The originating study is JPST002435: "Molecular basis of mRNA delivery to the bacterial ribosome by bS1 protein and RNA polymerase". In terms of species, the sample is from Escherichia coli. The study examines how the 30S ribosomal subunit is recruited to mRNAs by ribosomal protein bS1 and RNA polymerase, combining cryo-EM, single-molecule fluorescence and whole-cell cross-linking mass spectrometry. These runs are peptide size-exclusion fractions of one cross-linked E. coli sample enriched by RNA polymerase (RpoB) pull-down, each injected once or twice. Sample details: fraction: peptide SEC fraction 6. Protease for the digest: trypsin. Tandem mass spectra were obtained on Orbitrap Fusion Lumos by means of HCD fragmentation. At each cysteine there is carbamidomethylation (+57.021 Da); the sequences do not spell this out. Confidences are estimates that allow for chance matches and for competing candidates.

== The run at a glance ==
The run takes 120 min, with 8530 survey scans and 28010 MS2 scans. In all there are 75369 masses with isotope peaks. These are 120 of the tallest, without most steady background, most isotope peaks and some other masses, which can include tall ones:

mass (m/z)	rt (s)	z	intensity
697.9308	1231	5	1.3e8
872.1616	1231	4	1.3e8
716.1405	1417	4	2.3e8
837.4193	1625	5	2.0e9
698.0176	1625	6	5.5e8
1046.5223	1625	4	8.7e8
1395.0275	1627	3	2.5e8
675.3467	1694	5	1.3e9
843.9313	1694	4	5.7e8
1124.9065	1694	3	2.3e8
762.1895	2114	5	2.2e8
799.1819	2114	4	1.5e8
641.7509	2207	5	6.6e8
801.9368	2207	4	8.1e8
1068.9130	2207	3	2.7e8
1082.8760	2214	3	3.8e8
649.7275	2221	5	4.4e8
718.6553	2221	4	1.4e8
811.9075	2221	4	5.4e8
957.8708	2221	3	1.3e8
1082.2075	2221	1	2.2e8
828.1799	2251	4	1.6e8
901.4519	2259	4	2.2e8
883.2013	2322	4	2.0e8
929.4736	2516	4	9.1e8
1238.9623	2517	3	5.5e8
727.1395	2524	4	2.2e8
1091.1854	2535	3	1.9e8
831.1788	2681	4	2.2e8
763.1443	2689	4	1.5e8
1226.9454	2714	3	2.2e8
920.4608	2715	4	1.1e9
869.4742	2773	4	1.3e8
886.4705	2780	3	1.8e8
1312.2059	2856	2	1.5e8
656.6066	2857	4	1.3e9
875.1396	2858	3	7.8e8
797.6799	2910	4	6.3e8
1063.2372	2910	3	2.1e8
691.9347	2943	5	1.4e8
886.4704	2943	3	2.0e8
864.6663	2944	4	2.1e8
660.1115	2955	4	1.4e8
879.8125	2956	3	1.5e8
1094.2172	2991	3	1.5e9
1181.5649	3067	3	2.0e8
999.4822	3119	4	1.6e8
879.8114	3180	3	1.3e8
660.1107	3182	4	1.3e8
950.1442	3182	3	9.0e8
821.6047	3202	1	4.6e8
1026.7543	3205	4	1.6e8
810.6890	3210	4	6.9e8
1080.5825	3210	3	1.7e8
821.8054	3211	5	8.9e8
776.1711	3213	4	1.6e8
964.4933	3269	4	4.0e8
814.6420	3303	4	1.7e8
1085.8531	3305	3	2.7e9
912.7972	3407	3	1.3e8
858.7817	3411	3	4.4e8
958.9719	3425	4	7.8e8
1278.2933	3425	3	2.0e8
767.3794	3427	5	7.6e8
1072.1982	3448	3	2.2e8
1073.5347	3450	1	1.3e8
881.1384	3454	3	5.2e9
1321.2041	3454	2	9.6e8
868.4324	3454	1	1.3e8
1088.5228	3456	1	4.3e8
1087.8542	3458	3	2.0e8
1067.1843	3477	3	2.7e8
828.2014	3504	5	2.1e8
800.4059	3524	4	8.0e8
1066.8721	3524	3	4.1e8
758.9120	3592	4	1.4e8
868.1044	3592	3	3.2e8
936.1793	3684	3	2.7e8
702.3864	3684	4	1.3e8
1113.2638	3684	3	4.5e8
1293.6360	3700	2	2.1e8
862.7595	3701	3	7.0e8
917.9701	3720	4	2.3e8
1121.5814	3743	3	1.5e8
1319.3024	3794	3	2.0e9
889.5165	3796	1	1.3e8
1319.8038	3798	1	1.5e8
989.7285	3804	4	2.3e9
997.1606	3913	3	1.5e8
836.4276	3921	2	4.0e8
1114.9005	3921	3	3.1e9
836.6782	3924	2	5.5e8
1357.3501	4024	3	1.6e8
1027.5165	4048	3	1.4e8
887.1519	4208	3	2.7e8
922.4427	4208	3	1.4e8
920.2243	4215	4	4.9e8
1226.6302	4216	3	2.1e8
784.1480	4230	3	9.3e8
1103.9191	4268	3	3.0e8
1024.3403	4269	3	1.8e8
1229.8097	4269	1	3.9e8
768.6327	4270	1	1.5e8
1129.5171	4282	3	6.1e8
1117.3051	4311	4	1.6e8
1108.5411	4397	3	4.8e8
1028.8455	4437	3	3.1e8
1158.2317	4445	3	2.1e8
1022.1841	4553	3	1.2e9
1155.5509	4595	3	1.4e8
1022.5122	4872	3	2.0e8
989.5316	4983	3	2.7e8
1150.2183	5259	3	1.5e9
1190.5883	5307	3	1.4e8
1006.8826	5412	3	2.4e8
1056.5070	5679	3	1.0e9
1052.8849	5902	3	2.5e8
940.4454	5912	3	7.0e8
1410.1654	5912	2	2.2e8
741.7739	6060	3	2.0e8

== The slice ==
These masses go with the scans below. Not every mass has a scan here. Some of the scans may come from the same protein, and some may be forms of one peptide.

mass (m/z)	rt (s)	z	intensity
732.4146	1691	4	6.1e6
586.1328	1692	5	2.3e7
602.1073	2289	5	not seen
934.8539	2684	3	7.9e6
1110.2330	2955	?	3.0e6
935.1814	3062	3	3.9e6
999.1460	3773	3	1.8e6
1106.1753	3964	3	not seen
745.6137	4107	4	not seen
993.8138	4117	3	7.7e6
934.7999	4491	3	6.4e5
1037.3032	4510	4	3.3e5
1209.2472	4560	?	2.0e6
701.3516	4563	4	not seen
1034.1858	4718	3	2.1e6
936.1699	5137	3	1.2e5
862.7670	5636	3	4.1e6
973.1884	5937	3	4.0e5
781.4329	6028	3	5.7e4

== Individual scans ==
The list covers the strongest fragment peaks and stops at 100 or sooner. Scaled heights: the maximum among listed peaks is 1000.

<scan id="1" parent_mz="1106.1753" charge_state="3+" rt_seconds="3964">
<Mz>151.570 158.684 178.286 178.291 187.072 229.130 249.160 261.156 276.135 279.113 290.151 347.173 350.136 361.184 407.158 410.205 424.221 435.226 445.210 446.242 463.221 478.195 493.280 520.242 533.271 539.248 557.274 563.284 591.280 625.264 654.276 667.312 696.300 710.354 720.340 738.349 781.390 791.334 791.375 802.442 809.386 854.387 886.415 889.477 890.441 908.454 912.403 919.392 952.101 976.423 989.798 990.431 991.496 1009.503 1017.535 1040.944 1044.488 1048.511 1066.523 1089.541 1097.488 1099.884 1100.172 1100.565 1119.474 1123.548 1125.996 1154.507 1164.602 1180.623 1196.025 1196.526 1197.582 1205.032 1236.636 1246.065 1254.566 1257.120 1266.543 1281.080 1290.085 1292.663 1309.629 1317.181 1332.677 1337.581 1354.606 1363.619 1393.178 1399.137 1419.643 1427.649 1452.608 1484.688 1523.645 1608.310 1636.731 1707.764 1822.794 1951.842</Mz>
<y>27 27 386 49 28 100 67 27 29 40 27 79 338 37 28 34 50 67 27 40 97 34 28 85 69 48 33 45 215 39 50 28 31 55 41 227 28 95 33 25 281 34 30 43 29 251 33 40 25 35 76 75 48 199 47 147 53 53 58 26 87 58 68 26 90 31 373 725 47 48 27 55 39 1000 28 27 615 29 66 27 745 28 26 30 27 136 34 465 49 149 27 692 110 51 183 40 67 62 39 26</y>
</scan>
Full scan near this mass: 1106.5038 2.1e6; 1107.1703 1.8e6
Ions assigned: [(187.072, "b2+"), (261.156, "y2+"), (276.135, "int GAF"), (290.151, "int AFA"), (347.173, "int GAFA"), (350.136, "b3+"), (424.221, "y3+"), (435.226, "a4+"), (445.210, "b4-H2O+"), (463.221, "b4+"), (520.242, "b5+"), (539.248, "y4+"), (563.284, "a6+"), (591.280, "b6+"), (625.264, "y10-NH3++"), (654.276, "y5+"), (710.354, "a7+"), (720.340, "b7-H2O+"), (738.349, "b7+"), (781.390, "a8+"), (791.334, "y6+"), (791.375, "b8-H2O+"), (809.386, "b8+"), (854.387, "y15++"), (890.441, "b9-H2O+"), (908.454, "b9+"), (919.392, "y7+"), (976.423, "y17++"), (989.798, "y28+++"), (990.431, "y8+"), (991.496, "b10-H2O+"), (1009.503, "b10+"), (1040.944, "y18++"), (1048.511, "b11-H2O+"), (1066.523, "b11+"), (1097.488, "y19++"), (1100.172, "precursor-H2O+++"), (1119.474, "y9+"), (1123.548, "b12+"), (1125.996, "y20++"), (1154.507, "y21++"), (1196.025, "y22-H2O++"), (1196.526, "y22-NH3++"), (1205.032, "y22++"), (1236.636, "b13+"), (1254.566, "y23++"), (1266.543, "y10+"), (1281.080, "y24-H2O++"), (1290.085, "y24++"), (1337.581, "y11+"), (1354.606, "y25-H2O++"), (1363.619, "y25++"), (1399.137, "y26++"), (1427.649, "y27++"), (1452.608, "y12+"), (1523.645, "y13+"), (1636.731, "y14+"), (1707.764, "y15+"), (1822.794, "y16+"), (1951.842, "y17+")]
Sequences that fit:
#1 ADYIGAFAVTGGLEEDALADAFEAQHDDYNK	99%

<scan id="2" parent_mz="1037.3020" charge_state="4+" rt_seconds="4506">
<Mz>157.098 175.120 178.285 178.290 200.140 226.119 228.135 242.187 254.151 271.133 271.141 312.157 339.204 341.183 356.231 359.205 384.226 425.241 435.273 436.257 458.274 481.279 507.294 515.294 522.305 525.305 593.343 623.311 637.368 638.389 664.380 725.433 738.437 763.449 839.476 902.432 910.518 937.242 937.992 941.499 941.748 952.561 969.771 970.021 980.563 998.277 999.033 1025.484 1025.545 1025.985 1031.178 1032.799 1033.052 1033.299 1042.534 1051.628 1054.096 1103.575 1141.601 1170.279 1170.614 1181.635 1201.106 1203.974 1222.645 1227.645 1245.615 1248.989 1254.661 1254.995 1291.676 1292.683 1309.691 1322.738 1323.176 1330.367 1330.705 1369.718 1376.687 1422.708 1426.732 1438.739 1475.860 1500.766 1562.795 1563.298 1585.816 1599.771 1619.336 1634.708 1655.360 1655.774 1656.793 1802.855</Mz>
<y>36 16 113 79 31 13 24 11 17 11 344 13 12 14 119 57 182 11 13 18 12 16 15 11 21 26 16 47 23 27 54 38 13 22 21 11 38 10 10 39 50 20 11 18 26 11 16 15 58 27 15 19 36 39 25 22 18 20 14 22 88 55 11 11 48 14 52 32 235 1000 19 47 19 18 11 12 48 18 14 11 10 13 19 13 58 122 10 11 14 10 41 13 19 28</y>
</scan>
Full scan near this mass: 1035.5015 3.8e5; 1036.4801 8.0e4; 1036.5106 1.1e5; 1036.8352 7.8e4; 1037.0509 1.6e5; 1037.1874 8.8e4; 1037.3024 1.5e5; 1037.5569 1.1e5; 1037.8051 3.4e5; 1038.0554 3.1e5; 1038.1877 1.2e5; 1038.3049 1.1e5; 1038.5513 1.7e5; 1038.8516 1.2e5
Ions assigned: [(157.098, "b2+"), (175.120, "y1+"), (254.151, "int PGV"), (271.141, "b3+"), (341.183, "int PGVS"), (356.231, "a4+"), (384.226, "b4+"), (435.273, "y3+"), (481.279, "b5+"), (522.305, "y4+"), (525.305, "int PGVSIA"), (593.343, "y5+"), (637.368, "b7+"), (664.380, "y6+"), (763.449, "y7+"), (910.518, "y8+"), (1025.545, "y9+"), (1032.799, "precursor-NH3++++"), (1033.052, "precursor-NH3++++ iso1"), (1033.299, "precursor-NH3++++ iso2"), (1103.575, "y30+++"), (1170.279, "y32+++"), (1170.614, "y32+++ iso1"), (1181.635, "y11+"), (1254.661, "y35+++"), (1254.995, "y35+++ iso1"), (1291.676, "y12-H2O+"), (1292.683, "y12-H2O+ iso1"), (1309.691, "y12+"), (1330.367, "y37+++"), (1330.705, "y37+++ iso1"), (1438.739, "y13+"), (1562.795, "y28++"), (1563.298, "y28++ iso1"), (1619.336, "y29++"), (1802.855, "y16+")]
Sequences that fit:
#1 GVNLPGVSIALPALAEKDKQDLIFGCEQGVDFVAASFIR isolated at M+1	60%
#2 GVNLPGVSIALPALAEKDKQ[+0.9840]DLIFGCEQGVDFVAASFIR	25%
Deamidation and a 13C precursor both add about 1 Da.

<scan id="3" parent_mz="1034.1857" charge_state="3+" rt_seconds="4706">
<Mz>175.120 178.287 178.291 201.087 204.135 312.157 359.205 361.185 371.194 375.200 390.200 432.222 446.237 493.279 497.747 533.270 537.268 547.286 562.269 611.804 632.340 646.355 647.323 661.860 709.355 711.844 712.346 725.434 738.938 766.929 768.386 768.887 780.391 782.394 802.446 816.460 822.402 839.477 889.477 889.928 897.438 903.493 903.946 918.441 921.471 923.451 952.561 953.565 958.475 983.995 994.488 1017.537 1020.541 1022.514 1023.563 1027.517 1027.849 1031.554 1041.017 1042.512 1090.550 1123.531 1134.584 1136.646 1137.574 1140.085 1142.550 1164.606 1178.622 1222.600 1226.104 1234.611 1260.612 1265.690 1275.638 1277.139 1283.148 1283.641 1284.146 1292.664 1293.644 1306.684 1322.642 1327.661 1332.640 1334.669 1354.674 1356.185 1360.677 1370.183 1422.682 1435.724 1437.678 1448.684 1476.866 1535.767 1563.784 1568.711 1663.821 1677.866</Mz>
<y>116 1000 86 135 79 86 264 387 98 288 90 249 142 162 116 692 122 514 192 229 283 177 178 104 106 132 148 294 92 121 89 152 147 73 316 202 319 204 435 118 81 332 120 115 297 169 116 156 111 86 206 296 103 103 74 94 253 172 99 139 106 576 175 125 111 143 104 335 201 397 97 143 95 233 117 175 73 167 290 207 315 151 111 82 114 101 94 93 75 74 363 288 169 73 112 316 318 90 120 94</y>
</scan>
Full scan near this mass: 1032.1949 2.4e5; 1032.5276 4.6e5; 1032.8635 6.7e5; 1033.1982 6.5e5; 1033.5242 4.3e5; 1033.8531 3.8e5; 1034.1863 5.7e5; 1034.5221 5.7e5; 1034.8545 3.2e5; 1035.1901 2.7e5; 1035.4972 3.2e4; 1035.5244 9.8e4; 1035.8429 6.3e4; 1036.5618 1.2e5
Ions assigned: [(204.135, "y2+"), (390.200, "y4+"), (537.268, "y5+"), (632.340, "y6-H2O+"), (661.860, "b12++"), (766.929, "b14++"), (822.402, "y8+"), (889.928, "y17++"), (918.441, "y18++"), (921.471, "y9+"), (983.995, "b18++"), (1020.541, "y10+"), (1023.563, "b9+"), (1041.017, "b19++"), (1090.550, "b20++"), (1134.584, "y11+"), (1136.646, "b10+"), (1140.085, "b21++"), (1226.104, "b23++"), (1265.690, "b11+"), (1322.642, "y13+"), (1356.185, "b25++"), (1437.678, "y14+"), (1568.711, "y15+")]
Sequences that fit:
#1 QQATRPIEVIEGPLMDGMNVVGDLFGEGK	99%

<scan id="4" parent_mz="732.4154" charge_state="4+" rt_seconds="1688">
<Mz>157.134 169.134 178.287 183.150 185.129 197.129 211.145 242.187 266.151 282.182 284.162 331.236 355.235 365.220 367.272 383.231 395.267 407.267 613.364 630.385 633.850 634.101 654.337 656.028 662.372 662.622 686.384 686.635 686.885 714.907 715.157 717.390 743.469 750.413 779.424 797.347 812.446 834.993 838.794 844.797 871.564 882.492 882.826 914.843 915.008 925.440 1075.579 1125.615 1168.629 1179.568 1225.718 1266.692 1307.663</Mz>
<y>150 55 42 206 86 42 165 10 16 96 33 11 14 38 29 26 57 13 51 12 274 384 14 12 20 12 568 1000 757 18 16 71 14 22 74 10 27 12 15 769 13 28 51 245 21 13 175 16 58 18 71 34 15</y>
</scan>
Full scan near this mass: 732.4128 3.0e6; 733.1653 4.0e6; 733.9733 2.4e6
Ions assigned: [(157.134, "a2+"), (185.129, "b2+"), (266.151, "int PVS-H2O"), (282.182, "b3+"), (284.162, "int PVS"), (331.236, "y3+"), (367.272, "a4+"), (383.231, "int PVSV"), (395.267, "b4+"), (407.267, "int PLPV"), (613.364, "y12++"), (630.385, "y6+"), (656.028, "y18+++"), (686.384, "y26++++"), (686.635, "y26++++ iso1"), (686.885, "y26++++ iso2"), (717.390, "y20+++"), (743.469, "y7+"), (750.413, "y21+++"), (779.424, "y22+++"), (812.446, "y23+++"), (834.993, "y16++"), (844.797, "y24+++"), (871.564, "y8+"), (882.492, "y25+++"), (882.826, "y25+++ iso1"), (914.843, "y26+++"), (915.008, "y17++"), (1075.579, "y20++"), (1168.629, "y22++"), (1225.718, "y12+"), (1266.692, "y24++")]
Sequences that fit:
#1 ALPLPVSVPSHCALMKPAADKLAVELAK	99%

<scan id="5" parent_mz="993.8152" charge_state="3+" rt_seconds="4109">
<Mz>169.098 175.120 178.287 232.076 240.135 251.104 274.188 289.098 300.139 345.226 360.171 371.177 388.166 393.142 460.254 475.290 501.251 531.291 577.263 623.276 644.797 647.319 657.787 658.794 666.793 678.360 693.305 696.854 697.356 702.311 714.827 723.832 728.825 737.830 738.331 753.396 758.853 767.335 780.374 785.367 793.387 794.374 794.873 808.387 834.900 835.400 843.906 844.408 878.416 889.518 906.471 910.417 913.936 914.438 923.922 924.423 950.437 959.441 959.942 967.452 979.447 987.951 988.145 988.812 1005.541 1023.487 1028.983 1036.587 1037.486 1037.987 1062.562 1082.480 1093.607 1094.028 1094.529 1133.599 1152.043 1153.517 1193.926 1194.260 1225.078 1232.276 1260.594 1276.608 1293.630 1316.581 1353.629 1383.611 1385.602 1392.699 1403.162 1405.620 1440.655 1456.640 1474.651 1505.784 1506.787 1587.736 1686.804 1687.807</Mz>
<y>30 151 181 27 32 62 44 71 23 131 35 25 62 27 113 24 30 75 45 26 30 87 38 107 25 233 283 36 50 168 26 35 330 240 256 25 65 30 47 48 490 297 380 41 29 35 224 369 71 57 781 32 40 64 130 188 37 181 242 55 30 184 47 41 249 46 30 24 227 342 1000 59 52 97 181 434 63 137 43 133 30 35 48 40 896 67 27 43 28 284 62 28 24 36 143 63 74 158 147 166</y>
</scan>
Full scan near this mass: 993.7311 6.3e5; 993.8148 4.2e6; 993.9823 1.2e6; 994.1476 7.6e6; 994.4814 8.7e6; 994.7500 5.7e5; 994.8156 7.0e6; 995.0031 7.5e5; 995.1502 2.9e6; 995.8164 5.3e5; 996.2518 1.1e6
Ions assigned: [(169.098, "b2+"), (175.120, "y1+"), (232.076, "int CA"), (240.135, "b3+"), (251.104, "int YS"), (274.188, "y2+"), (289.098, "int CAG"), (300.139, "int PAM"), (345.226, "y3+"), (371.177, "b4+"), (388.166, "int VCAG"), (460.254, "y4+"), (531.291, "y5+"), (577.263, "b12++"), (647.319, "y12++"), (658.794, "b13++"), (678.360, "y6+"), (693.305, "b14-H2O++"), (696.854, "y13++"), (697.356, "y13++ iso1"), (702.311, "b14++"), (728.825, "b15-H2O++"), (737.830, "b15++"), (738.331, "b15++ iso1"), (753.396, "y14++"), (767.335, "b8+"), (785.367, "b16-H2O++"), (793.387, "y7+"), (794.374, "b16++"), (794.873, "b16++ iso1"), (834.900, "b17-H2O++"), (835.400, "b17-H2O++ iso1"), (843.906, "b17++"), (844.408, "b17++ iso1"), (906.471, "y8+"), (923.922, "b18++"), (924.423, "b18++ iso1"), (950.437, "b19-H2O++"), (959.441, "b19++"), (959.942, "b19++ iso1"), (967.452, "b10+"), (987.951, "b20++"), (988.145, "precursor-NH3+++"), (1005.541, "y9+"), (1037.486, "b21++"), (1037.987, "b21++ iso1"), (1062.562, "y10+"), (1094.028, "b22++"), (1094.529, "b22++ iso1"), (1133.599, "y11+"), (1153.517, "b12+"), (1225.078, "b24++"), (1260.594, "b25++"), (1276.608, "y12-NH3+"), (1293.630, "y12+"), (1316.581, "b13+"), (1353.629, "b27++"), (1385.602, "b14-H2O+"), (1392.699, "y13+"), (1403.162, "b28++"), (1456.640, "b15-H2O+"), (1474.651, "b15+"), (1505.784, "y14+"), (1506.787, "y14+ iso1"), (1587.736, "b16+"), (1686.804, "b17+"), (1687.807, "b17+ iso1")]
Sequences that fit:
#1 APAMMAGHSLGEYSALVCAGVIDFADAVR	99%

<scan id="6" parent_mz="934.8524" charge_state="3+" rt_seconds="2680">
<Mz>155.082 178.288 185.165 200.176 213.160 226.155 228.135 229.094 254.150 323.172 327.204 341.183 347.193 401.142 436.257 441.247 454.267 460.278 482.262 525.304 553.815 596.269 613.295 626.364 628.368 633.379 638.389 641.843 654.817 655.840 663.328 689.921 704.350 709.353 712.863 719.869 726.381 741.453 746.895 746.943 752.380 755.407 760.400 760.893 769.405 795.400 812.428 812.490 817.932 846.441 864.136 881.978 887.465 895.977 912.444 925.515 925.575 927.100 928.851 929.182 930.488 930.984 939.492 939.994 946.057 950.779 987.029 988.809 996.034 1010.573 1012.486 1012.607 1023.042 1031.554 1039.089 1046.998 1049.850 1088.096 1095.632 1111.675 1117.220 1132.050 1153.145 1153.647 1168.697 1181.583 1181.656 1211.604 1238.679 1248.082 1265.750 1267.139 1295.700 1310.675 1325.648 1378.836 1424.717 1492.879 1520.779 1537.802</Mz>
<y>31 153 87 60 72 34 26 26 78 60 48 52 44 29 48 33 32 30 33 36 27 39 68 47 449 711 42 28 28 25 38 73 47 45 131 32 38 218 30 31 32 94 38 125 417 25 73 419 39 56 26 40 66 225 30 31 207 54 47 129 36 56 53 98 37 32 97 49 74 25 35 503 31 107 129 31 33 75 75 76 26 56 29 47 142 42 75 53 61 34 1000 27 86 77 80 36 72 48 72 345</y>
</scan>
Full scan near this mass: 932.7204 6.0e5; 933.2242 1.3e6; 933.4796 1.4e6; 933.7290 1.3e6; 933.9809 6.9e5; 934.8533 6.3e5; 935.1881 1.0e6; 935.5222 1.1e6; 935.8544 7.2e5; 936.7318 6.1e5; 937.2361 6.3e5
Ions assigned: [(155.082, "int PG"), (185.165, "a2+"), (213.160, "b2+"), (228.135, "int LN"), (229.094, "int NN"), (254.150, "int PGV"), (327.204, "b3+"), (341.183, "int PGVS"), (347.193, "y3+"), (401.142, "int NNGD"), (441.247, "b4+"), (454.267, "int PGVSI"), (460.278, "y4+"), (482.262, "int PALAE"), (525.304, "int PGVSIA"), (596.269, "b6-NH3+"), (613.295, "b6+"), (628.368, "y6+"), (633.379, "y13++"), (655.840, "b13++"), (689.921, "y14++"), (704.350, "b14-NH3++"), (709.353, "b7-NH3+"), (712.863, "b14++"), (726.381, "b7+"), (741.453, "y7+"), (746.943, "y15++"), (760.400, "b15-H2O++"), (760.893, "b15-NH3++"), (769.405, "b15++"), (812.490, "y8+"), (817.932, "b16++"), (846.441, "b17++"), (864.136, "y26+++"), (887.465, "b18-NH3++"), (895.977, "b18++"), (912.444, "b9+"), (925.575, "y9+"), (928.851, "precursor-H2O+++"), (929.182, "precursor-NH3+++"), (930.488, "b19-H2O++"), (930.984, "b19-NH3++"), (939.492, "b19++"), (939.994, "b19++ iso1"), (946.057, "y19++"), (987.029, "b20-H2O++"), (996.034, "b20++"), (1010.573, "y20++"), (1012.607, "y10+"), (1023.042, "b21-NH3++"), (1031.554, "b21++"), (1039.089, "y21++"), (1088.096, "b22++"), (1095.632, "y22++"), (1111.675, "y11+"), (1153.145, "y23++"), (1153.647, "y23++ iso1"), (1168.697, "y12+"), (1181.656, "y24++"), (1211.604, "b12+"), (1238.679, "y25++"), (1265.750, "y13+"), (1295.700, "y26++"), (1310.675, "b13+"), (1378.836, "y14+"), (1424.717, "b14+"), (1492.879, "y15+"), (1520.779, "b15-NH3+"), (1537.802, "b15+")]
Sequences that fit:
#1 VLNNGDLGENKGVNLPGVSIALPALAEK	99%

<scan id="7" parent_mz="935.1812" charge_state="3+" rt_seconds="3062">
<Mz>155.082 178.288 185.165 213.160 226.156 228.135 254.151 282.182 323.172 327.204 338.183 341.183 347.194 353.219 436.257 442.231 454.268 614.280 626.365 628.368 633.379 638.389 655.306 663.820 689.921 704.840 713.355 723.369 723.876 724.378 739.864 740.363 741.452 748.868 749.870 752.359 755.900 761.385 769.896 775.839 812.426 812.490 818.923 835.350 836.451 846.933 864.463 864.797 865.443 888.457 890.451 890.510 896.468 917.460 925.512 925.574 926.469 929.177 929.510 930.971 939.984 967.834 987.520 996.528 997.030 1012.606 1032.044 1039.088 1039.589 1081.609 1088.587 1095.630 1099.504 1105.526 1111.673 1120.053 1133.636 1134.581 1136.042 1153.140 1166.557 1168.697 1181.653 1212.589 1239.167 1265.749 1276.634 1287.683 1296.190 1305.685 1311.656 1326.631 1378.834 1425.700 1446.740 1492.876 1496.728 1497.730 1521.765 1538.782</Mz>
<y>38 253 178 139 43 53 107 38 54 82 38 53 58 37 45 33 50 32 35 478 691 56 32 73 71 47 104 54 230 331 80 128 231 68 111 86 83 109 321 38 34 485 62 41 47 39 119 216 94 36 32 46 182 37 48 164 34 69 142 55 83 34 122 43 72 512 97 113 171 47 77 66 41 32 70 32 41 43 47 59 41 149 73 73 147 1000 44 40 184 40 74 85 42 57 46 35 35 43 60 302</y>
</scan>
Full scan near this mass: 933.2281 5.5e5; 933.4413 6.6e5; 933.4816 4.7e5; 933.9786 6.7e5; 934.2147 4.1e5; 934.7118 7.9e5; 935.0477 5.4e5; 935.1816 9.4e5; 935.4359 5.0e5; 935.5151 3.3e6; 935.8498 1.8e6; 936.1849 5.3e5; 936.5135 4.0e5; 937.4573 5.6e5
Against scan 6, this peptide measures about 0.99 Da heavier. Shared peaks include that scan's y13++, y14+, y14++, y15+, y21++, y22++, y23++ and y24++. Shifted by that mass: that scan's b4+ to 442.231, b6+ to 614.280, b12+ to 1212.589, b13+ to 1311.656, b14+ to 1425.700.
Ions assigned: [(155.082, "int PG"), (185.165, "a2+"), (213.160, "b2+"), (228.135, "int LN"), (254.151, "int PGV"), (282.182, "int ALP"), (327.204, "b3+"), (341.183, "int PGVS"), (347.194, "y3+"), (353.219, "int ALPA"), (442.231, "b4+"), (454.268, "int PGVSI"), (614.280, "b6+"), (628.368, "y6+"), (633.379, "y13++"), (689.921, "y14++"), (704.840, "b14-NH3++"), (713.355, "b14++"), (741.452, "y7+"), (761.385, "b15-NH3++"), (769.896, "b15++"), (812.490, "y8+"), (846.933, "b17++"), (864.463, "y26+++"), (864.797, "y26+++ iso1"), (896.468, "b18++"), (925.574, "y9+"), (929.177, "precursor-H2O+++"), (929.510, "precursor-NH3+++"), (930.971, "b19-H2O++"), (939.984, "b19++"), (987.520, "b20-H2O++"), (996.528, "b20++"), (997.030, "b20++ iso1"), (1012.606, "y10+"), (1032.044, "b21++"), (1039.088, "y21++"), (1039.589, "y21++ iso1"), (1088.587, "b22++"), (1095.630, "y22++"), (1111.673, "y11+"), (1153.140, "y23++"), (1168.697, "y12+"), (1181.653, "y24++"), (1212.589, "b12+"), (1239.167, "y25++"), (1265.749, "y13+"), (1287.683, "y26-NH3++"), (1296.190, "y26++"), (1311.656, "b13+"), (1378.834, "y14+"), (1425.700, "b14+"), (1492.876, "y15+"), (1521.765, "b15-NH3+"), (1538.782, "b15+")]
Sequences that fit:
#1 VLNN[+0.9840]GDLGENKGVNLPGVSIALPALAEK	99%

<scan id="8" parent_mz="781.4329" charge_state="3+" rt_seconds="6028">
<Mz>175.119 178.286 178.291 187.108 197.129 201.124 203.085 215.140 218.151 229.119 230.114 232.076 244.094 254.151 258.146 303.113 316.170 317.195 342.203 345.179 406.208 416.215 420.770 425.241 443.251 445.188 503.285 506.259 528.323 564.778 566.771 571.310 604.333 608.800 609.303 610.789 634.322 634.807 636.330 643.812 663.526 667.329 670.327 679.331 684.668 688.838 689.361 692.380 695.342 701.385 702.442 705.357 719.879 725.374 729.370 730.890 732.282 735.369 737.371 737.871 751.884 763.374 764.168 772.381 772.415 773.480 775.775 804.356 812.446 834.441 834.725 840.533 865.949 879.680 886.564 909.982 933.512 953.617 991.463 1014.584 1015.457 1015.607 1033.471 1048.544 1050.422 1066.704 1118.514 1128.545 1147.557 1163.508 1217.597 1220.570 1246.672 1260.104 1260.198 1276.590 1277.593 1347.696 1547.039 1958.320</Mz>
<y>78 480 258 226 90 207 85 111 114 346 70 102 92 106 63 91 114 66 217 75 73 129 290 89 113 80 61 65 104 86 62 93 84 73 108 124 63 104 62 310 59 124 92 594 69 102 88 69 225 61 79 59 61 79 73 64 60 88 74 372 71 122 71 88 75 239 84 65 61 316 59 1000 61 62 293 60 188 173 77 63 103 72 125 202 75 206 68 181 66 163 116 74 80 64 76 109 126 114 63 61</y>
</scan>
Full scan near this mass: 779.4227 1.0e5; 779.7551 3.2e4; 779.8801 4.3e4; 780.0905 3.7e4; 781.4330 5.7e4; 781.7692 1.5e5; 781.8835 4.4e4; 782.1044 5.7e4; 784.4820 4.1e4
Ions assigned: [(175.119, "y1+"), (232.076, "b2+"), (420.770, "y7++"), (445.188, "b4+"), (840.533, "y7+"), (953.617, "y8+"), (1050.422, "b9+"), (1066.704, "y9+"), (1163.508, "b10+"), (1276.590, "b11+"), (1277.593, "b11+ iso1")]
Sequences that fit:
#1 ACNVLDFDDLILLPTLLLQR	90%

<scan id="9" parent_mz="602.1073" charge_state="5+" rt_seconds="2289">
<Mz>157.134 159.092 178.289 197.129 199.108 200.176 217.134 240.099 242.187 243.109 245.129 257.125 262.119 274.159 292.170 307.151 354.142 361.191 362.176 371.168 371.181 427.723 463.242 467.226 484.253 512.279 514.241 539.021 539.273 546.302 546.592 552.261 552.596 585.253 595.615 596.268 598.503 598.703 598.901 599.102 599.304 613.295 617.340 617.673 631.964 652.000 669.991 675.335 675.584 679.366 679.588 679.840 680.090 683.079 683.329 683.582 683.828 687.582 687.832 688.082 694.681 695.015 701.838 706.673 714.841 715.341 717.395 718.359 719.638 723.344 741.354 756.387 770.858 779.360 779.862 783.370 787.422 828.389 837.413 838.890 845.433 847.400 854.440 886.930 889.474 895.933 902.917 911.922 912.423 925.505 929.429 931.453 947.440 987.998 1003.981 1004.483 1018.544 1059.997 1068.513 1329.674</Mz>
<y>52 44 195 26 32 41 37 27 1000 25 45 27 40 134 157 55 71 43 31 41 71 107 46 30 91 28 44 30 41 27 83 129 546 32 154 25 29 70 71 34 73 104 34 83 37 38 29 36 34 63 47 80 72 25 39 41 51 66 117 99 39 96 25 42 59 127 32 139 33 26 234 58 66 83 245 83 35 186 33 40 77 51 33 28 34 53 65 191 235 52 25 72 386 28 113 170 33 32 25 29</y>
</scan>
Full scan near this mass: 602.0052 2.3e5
Ions assigned: no ion series assigned
Sequences that fit: no confident match

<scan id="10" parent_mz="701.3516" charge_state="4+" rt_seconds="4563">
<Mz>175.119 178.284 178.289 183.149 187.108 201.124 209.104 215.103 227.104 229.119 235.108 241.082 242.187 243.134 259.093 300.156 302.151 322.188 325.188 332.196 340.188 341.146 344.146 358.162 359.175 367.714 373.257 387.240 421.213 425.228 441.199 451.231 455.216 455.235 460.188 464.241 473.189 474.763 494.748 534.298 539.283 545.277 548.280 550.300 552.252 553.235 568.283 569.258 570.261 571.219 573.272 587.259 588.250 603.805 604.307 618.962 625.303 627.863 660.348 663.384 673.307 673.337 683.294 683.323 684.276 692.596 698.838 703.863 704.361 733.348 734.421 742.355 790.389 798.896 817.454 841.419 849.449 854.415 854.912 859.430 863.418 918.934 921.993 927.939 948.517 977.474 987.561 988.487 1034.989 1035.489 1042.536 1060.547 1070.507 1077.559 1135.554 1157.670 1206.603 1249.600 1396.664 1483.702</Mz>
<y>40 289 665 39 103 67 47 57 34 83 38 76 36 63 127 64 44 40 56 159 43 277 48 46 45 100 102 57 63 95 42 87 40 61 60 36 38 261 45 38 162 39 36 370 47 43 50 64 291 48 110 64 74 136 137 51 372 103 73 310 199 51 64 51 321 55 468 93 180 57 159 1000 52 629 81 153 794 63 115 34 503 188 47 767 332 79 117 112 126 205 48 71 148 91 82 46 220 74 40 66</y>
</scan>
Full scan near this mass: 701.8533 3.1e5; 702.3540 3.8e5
Ions assigned: [(175.119, "y1+"), (187.108, "int DV-CO"), (201.124, "int IS"), (209.104, "b2+"), (215.103, "int DV"), (229.119, "int EV"), (235.108, "int SF"), (241.082, "int EE-H2O"), (243.134, "int IE"), (259.093, "int EE"), (300.156, "int LAD"), (322.188, "b3+"), (332.196, "b6++"), (344.146, "int DVE"), (358.162, "int VEE"), (367.714, "b7++"), (373.257, "y3+"), (421.213, "y7++"), (425.228, "b8++"), (451.231, "b4+"), (473.189, "int DVEE"), (474.763, "b9++"), (494.748, "y8++"), (539.283, "b10++"), (550.300, "b5+"), (568.283, "y9++"), (603.805, "b11++"), (604.307, "b11++ iso1"), (618.962, "y15+++"), (625.303, "y10++"), (660.348, "b12++"), (663.384, "b6+"), (698.838, "y11++"), (703.863, "b13++"), (704.361, "y6+"), (733.348, "y12-H2O++"), (734.421, "b7+"), (742.355, "y12++"), (790.389, "y13-NH3++"), (798.896, "y13++"), (841.419, "y7+"), (849.449, "b8+"), (854.415, "y14-H2O++"), (854.912, "y14-NH3++"), (863.418, "y14++"), (918.934, "y15-H2O++"), (927.939, "y15++"), (948.517, "b9+"), (977.474, "y16++"), (988.487, "y8+"), (1034.989, "y17++"), (1035.489, "y17++ iso1"), (1070.507, "y18++"), (1077.559, "b10+"), (1135.554, "y9+"), (1206.603, "b11+"), (1249.600, "y10+"), (1396.664, "y11+"), (1483.702, "y12+")]
Sequences that fit:
#1 HAIEVLADVEEISFNFFHSEDVVR	99%

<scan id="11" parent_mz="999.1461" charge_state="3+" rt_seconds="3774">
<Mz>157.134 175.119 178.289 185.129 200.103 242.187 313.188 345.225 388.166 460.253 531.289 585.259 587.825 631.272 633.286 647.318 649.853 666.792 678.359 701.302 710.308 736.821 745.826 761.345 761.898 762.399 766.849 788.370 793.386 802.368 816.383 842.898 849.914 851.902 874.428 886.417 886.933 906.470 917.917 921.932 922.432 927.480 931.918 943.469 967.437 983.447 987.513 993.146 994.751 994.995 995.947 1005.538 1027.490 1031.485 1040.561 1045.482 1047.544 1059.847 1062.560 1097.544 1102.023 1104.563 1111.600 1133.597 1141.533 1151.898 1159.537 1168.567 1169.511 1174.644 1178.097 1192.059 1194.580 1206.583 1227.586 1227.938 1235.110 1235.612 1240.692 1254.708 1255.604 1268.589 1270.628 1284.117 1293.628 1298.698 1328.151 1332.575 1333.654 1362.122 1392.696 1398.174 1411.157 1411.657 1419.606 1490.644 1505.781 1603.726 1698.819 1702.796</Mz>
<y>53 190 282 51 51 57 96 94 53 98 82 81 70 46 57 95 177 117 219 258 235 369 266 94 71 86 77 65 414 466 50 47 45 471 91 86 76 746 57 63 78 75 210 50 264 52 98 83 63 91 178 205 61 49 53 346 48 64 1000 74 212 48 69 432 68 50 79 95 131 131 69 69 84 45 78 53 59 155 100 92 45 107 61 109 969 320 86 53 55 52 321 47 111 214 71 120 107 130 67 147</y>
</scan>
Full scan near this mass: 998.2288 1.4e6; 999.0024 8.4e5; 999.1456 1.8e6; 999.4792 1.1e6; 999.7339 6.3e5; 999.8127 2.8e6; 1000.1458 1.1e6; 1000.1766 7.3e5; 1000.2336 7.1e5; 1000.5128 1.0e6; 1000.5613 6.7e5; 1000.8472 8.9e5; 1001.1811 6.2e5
Against scan 5, this peptide measures about 15.99 Da heavier. Shared peaks include scan 5's y8+, y9+, y10+, y11+, y12+, y12++, y13+ and y14+. Shifted by that mass, divided by the ion's charge: scan 5's b10+ to 983.447, b12+ to 1169.511, b12++ to 585.259, b13+ to 1332.575, b13++ to 666.792.
Ions assigned: [(157.134, "int AL-CO"), (175.119, "y1+"), (185.129, "int AL"), (345.225, "y3+"), (388.166, "int VCAG"), (460.253, "y4+"), (531.289, "y5+"), (585.259, "b12++"), (647.318, "y12++"), (666.792, "b13++"), (678.359, "y6+"), (701.302, "b14-H2O++"), (710.308, "b14++"), (736.821, "b15-H2O++"), (745.826, "b15++"), (793.386, "y7+"), (802.368, "b16++"), (842.898, "b17-H2O++"), (851.902, "b17++"), (906.470, "y8+"), (931.918, "b18++"), (967.437, "b19++"), (983.447, "b10+"), (993.146, "precursor-H2O+++"), (995.947, "b20++"), (1005.538, "y9+"), (1045.482, "b21++"), (1062.560, "y10+"), (1102.023, "b22++"), (1133.597, "y11+"), (1159.537, "b23++"), (1169.511, "b12+"), (1268.589, "b25++"), (1293.628, "y12+"), (1332.575, "b13+"), (1392.696, "y13+"), (1411.157, "b28++"), (1411.657, "b28++ iso1"), (1419.606, "b14+"), (1490.644, "b15+"), (1505.781, "y14+"), (1603.726, "b16+"), (1702.796, "b17+")]
Sequences that fit:
#1 APAM[+15.9949]MAGHSLGEYSALVCAGVIDFADAVR	50%
#2 APAMM[+15.9949]AGHSLGEYSALVCAGVIDFADAVR	50%
Too few site-determining ions to place the modification firmly.

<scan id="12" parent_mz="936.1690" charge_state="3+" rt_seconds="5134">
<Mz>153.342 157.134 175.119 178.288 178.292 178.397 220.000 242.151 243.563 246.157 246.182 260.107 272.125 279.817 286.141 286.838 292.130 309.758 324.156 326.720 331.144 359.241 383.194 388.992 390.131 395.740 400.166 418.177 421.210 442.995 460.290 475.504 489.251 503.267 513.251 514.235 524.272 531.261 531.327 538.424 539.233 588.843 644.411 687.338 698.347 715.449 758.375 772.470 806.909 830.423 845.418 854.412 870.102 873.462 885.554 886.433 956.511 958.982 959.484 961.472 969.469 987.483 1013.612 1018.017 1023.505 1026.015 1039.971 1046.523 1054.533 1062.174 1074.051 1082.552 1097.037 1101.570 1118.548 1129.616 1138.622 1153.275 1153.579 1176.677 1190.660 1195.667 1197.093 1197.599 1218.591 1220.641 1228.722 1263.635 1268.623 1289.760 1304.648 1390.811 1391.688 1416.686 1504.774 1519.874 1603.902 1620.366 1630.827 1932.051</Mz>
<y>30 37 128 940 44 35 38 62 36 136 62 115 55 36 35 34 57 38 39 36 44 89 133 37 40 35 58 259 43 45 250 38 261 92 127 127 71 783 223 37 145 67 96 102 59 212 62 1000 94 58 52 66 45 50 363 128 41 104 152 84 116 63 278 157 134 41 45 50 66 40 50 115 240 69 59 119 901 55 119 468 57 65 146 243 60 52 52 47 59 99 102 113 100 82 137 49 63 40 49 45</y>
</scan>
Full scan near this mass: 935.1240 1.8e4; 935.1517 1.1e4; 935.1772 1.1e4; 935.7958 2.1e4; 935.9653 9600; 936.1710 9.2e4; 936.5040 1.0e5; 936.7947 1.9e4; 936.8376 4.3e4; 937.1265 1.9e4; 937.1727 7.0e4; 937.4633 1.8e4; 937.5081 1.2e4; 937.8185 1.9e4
Ions assigned: [(175.119, "y1+"), (242.151, "int QL"), (246.157, "y2+"), (260.107, "int MQ"), (292.130, "int YQ"), (324.156, "int PPE"), (331.144, "int AMQ"), (359.241, "y3+"), (400.166, "b4-H2O+"), (418.177, "b4+"), (460.290, "y4+"), (503.267, "a5+"), (513.251, "b5-H2O+"), (514.235, "b5-NH3+"), (524.272, "int PPETV"), (531.261, "b5+"), (531.327, "y5+"), (588.843, "y11++"), (644.411, "y6+"), (687.338, "int PPETVY"), (715.449, "y7+"), (772.470, "y8+"), (854.412, "b8+"), (885.554, "y9+"), (1013.612, "y10+"), (1054.533, "b10+"), (1129.616, "y21-H2O++"), (1138.622, "y21++"), (1176.677, "y11+"), (1289.760, "y12+"), (1390.811, "y13+"), (1416.686, "b13+"), (1630.827, "b15+")]
Sequences that fit:
#1 SAMQLPPETVYAQTLYQIGALATIAR	99%

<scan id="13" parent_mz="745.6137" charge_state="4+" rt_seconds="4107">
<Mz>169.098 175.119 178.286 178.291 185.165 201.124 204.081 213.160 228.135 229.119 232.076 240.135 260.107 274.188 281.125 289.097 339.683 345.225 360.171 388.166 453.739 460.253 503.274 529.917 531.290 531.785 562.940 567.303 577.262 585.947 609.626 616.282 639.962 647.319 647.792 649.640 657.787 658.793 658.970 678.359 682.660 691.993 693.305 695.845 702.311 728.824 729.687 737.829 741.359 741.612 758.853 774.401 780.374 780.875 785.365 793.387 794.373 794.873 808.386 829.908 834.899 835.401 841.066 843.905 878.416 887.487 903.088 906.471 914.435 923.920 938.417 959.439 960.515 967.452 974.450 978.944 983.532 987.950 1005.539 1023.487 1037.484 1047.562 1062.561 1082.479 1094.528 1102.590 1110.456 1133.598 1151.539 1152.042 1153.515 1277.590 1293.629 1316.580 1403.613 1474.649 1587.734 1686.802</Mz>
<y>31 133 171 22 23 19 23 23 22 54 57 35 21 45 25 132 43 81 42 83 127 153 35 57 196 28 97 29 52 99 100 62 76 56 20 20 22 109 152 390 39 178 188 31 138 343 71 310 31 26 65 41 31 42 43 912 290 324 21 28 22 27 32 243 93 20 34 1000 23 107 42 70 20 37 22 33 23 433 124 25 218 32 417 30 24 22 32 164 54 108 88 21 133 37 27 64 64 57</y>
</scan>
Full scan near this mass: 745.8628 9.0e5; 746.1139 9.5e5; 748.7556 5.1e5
The same neutral mass as scan 5, at another charge and at about the same time. Recurring here: scan 5's y6+, y7+, y8+, y9+, y10+, y11+, y12+ and y12++.
Ions assigned: [(169.098, "b2+"), (175.119, "y1+"), (185.165, "int LV-CO"), (201.124, "int SL"), (204.081, "int CA-CO"), (213.160, "int LV"), (228.135, "int AGV"), (229.119, "int ID"), (232.076, "int CA"), (240.135, "b3+"), (260.107, "int VC"), (274.188, "y2+"), (289.097, "int CAG"), (339.683, "y6++"), (345.225, "y3+"), (388.166, "int VCAG"), (453.739, "y8++"), (460.253, "y4+"), (503.274, "y9++"), (531.290, "y5+"), (531.785, "y10++"), (567.303, "y11++"), (577.262, "b12++"), (647.319, "y12++"), (658.793, "b13++"), (678.359, "y6+"), (693.305, "b14-H2O++"), (702.311, "b14++"), (728.824, "b15-H2O++"), (737.829, "b15++"), (741.359, "precursor-NH3++++"), (741.612, "precursor-NH3++++ iso1"), (785.365, "b16-H2O++"), (793.387, "y7+"), (794.373, "b16++"), (794.873, "b16++ iso1"), (834.899, "b17-H2O++"), (835.401, "b17-H2O++ iso1"), (843.905, "b17++"), (906.471, "y8+"), (923.920, "b18++"), (959.439, "b19++"), (967.452, "b10+"), (978.944, "b20-H2O++"), (987.950, "b20++"), (1005.539, "y9+"), (1037.484, "b21++"), (1062.561, "y10+"), (1133.598, "y11+"), (1151.539, "b23++"), (1152.042, "b23++ iso1"), (1153.515, "b12+"), (1293.629, "y12+"), (1316.580, "b13+"), (1403.613, "b14+"), (1474.649, "b15+"), (1587.734, "b16+"), (1686.802, "b17+")]
Sequences that fit:
#1 APAMMAGHSLGEYSALVCAGVIDFADAVR	99%

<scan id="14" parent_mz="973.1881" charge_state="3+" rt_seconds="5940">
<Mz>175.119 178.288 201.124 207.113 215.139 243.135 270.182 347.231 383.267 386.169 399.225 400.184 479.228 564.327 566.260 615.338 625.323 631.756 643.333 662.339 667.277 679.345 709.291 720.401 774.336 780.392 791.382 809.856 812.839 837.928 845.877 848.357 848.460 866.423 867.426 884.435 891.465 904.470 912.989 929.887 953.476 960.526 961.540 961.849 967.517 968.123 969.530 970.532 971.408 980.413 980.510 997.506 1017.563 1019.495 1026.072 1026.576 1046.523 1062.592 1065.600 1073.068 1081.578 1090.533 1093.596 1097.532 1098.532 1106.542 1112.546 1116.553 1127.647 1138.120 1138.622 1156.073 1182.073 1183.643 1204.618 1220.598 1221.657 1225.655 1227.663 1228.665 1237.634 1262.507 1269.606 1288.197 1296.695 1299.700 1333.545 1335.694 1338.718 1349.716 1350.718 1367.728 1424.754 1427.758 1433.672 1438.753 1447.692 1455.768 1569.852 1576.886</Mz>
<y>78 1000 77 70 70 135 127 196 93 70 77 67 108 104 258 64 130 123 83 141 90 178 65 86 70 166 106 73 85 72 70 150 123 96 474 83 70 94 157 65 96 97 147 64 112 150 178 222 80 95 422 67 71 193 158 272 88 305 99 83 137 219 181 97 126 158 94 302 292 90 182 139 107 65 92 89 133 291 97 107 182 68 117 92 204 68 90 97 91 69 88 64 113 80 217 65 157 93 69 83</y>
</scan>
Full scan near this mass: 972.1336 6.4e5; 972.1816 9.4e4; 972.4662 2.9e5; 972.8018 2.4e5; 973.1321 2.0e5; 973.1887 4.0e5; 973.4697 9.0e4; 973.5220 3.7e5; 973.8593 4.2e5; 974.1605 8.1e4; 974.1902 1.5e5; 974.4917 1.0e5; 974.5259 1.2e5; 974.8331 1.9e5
Ions assigned: [(215.139, "a2+"), (243.135, "b2+"), (479.228, "y3+"), (566.260, "y4+"), (615.338, "a6+"), (625.323, "b6-H2O+"), (643.333, "b6+"), (679.345, "y5+"), (780.392, "y6+"), (867.426, "y7+"), (904.470, "b16-NH3++"), (912.989, "b16++"), (960.526, "b17-H2O++"), (967.517, "precursor-NH3+++"), (969.530, "b17++"), (980.510, "y8+"), (1017.563, "b18-NH3++"), (1026.072, "b18++"), (1026.576, "b18++ iso1"), (1073.068, "y18-NH3++"), (1081.578, "y18++"), (1093.596, "y9+"), (1138.120, "y19++"), (1138.622, "y19++ iso1"), (1204.618, "y10-NH3+"), (1221.657, "y10+"), (1349.716, "y11+"), (1350.718, "y11+ iso1"), (1455.768, "b13+")]
Sequences that fit:
#1 ELTEGLIEDDKVLLQQLISTISNW[+31.9898]K	85%

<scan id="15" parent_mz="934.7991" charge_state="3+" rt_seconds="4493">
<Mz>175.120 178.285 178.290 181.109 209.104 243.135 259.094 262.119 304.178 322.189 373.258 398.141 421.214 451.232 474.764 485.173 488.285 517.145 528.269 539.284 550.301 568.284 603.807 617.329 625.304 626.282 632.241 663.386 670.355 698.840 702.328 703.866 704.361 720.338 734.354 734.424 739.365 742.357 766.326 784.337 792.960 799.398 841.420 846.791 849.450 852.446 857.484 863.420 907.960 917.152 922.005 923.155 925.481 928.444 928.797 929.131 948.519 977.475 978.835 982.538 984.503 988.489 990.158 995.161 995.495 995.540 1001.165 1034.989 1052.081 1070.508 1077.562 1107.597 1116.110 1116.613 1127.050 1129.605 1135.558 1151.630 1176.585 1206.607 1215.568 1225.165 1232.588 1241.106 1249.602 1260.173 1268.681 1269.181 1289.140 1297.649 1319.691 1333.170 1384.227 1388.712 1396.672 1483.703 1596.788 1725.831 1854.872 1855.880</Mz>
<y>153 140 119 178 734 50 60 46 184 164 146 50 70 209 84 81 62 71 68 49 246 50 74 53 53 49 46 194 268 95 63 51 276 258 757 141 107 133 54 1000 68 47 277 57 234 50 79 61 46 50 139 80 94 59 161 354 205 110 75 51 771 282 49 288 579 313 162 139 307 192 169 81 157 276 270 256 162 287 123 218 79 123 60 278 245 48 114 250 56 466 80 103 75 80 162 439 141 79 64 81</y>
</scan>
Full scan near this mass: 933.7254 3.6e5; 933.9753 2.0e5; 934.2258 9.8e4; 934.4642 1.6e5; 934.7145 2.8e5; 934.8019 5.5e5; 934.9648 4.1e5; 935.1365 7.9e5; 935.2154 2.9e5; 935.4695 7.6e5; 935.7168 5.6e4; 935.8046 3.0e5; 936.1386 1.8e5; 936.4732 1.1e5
Same neutral mass as scan 10, at another charge. Recurring here: scan 10's y11+, y11++, y12+, y12++, y14++, y16++, y17++ and y18++.
Ions assigned: [(175.120, "y1+"), (181.109, "a2+"), (209.104, "b2+"), (243.135, "int IE"), (259.094, "int EE"), (262.119, "int FN"), (304.178, "b3-H2O+"), (322.189, "b3+"), (373.258, "y3+"), (421.214, "y7++"), (451.232, "b4+"), (474.764, "b9++"), (488.285, "y4+"), (539.284, "b10++"), (550.301, "b5+"), (568.284, "y9++"), (603.807, "b11++"), (617.329, "y5+"), (625.304, "y10++"), (663.386, "b6+"), (698.840, "y11++"), (703.866, "b13++"), (704.361, "y6+"), (734.424, "b7+"), (742.357, "y12++"), (841.420, "y7+"), (849.450, "b8+"), (863.420, "y14++"), (907.960, "b16++"), (928.797, "precursor-H2O+++"), (929.131, "precursor-NH3+++"), (948.519, "b9+"), (977.475, "y16++"), (988.489, "y8+"), (1034.989, "y17++"), (1070.508, "y18++"), (1077.562, "b10+"), (1127.050, "y19++"), (1135.558, "y9+"), (1176.585, "y20++"), (1206.607, "b11+"), (1215.568, "b21++"), (1241.106, "y21++"), (1249.602, "y10+"), (1289.140, "y22-NH3++"), (1297.649, "y22++"), (1319.691, "b12+"), (1333.170, "y23++"), (1388.712, "b13-H2O+"), (1396.672, "y11+"), (1483.703, "y12+"), (1596.788, "y13+"), (1725.831, "y14+"), (1854.872, "y15+"), (1855.880, "y15+ iso1")]
Sequences that fit:
#1 HAIEVLADVEEISFNFFHSEDVVR	99%

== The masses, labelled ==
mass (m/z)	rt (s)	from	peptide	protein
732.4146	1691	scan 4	ALPLPVSVPSHCALMKPAADKLAVELAK	fabD
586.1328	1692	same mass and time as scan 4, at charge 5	ALPLPVSVPSHCALMKPAADKLAVELAK	fabD
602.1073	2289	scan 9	unassigned	-
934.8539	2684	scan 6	VLNNGDLGENKGVNLPGVSIALPALAEK	pykF
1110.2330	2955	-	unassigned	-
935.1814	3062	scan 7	VLNN[+0.9840]GDLGENKGVNLPGVSIALPALAEK	pykF
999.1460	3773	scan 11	APAM[+15.9949]MAGHSLGEYSALVCAGVIDFADAVR (site uncertain)	fabD
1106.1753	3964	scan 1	ADYIGAFAVTGGLEEDALADAFEAQHDDYNK	metH
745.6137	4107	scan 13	APAMMAGHSLGEYSALVCAGVIDFADAVR	fabD
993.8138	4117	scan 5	APAMMAGHSLGEYSALVCAGVIDFADAVR	fabD
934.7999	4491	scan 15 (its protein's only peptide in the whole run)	HAIEVLADVEEISFNFFHSEDVVR	ybeZ (rests on one peptide)
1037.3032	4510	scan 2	GVNLPGVSIALPALAEKDKQDLIFGCEQGVDFVAASFIR isolated at M+1 (uncertain)	pykF
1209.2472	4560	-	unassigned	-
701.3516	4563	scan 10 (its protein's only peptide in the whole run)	HAIEVLADVEEISFNFFHSEDVVR	ybeZ (rests on one peptide)
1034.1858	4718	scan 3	QQATRPIEVIEGPLMDGMNVVGDLFGEGK	metH
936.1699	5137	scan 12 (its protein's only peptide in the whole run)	SAMQLPPETVYAQTLYQIGALATIAR	pxpA (rests on one peptide)
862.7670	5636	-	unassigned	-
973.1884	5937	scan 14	ELTEGLIEDDKVLLQQLISTISNW[+31.9898]K	rep
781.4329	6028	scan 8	ACNVLDFDDLILLPTLLLQR	rep

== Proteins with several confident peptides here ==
- Scans 1 and 3: 2 peptides of Methionine synthase (metH, P13009). These scans cover residues 684-712 and 1055-1085 of its 1227 residues.
- Scans 2, 6 and 7: 2 peptides of Pyruvate kinase I (pykF, P0AD62). These scans cover residues 146-195 of its 470 residues.
- Scans 4, 5, 11 and 13: 2 peptides of Malonyl CoA-acyl carrier protein transacylase (fabD, P0AAI9). These scans cover residues 84-112 and 191-218 of its 309 residues.
- Scans 8 and 14: 2 peptides of ATP-dependent DNA helicase Rep (rep, P09980). These scans cover residues 119-143 and 177-196 of its 673 residues.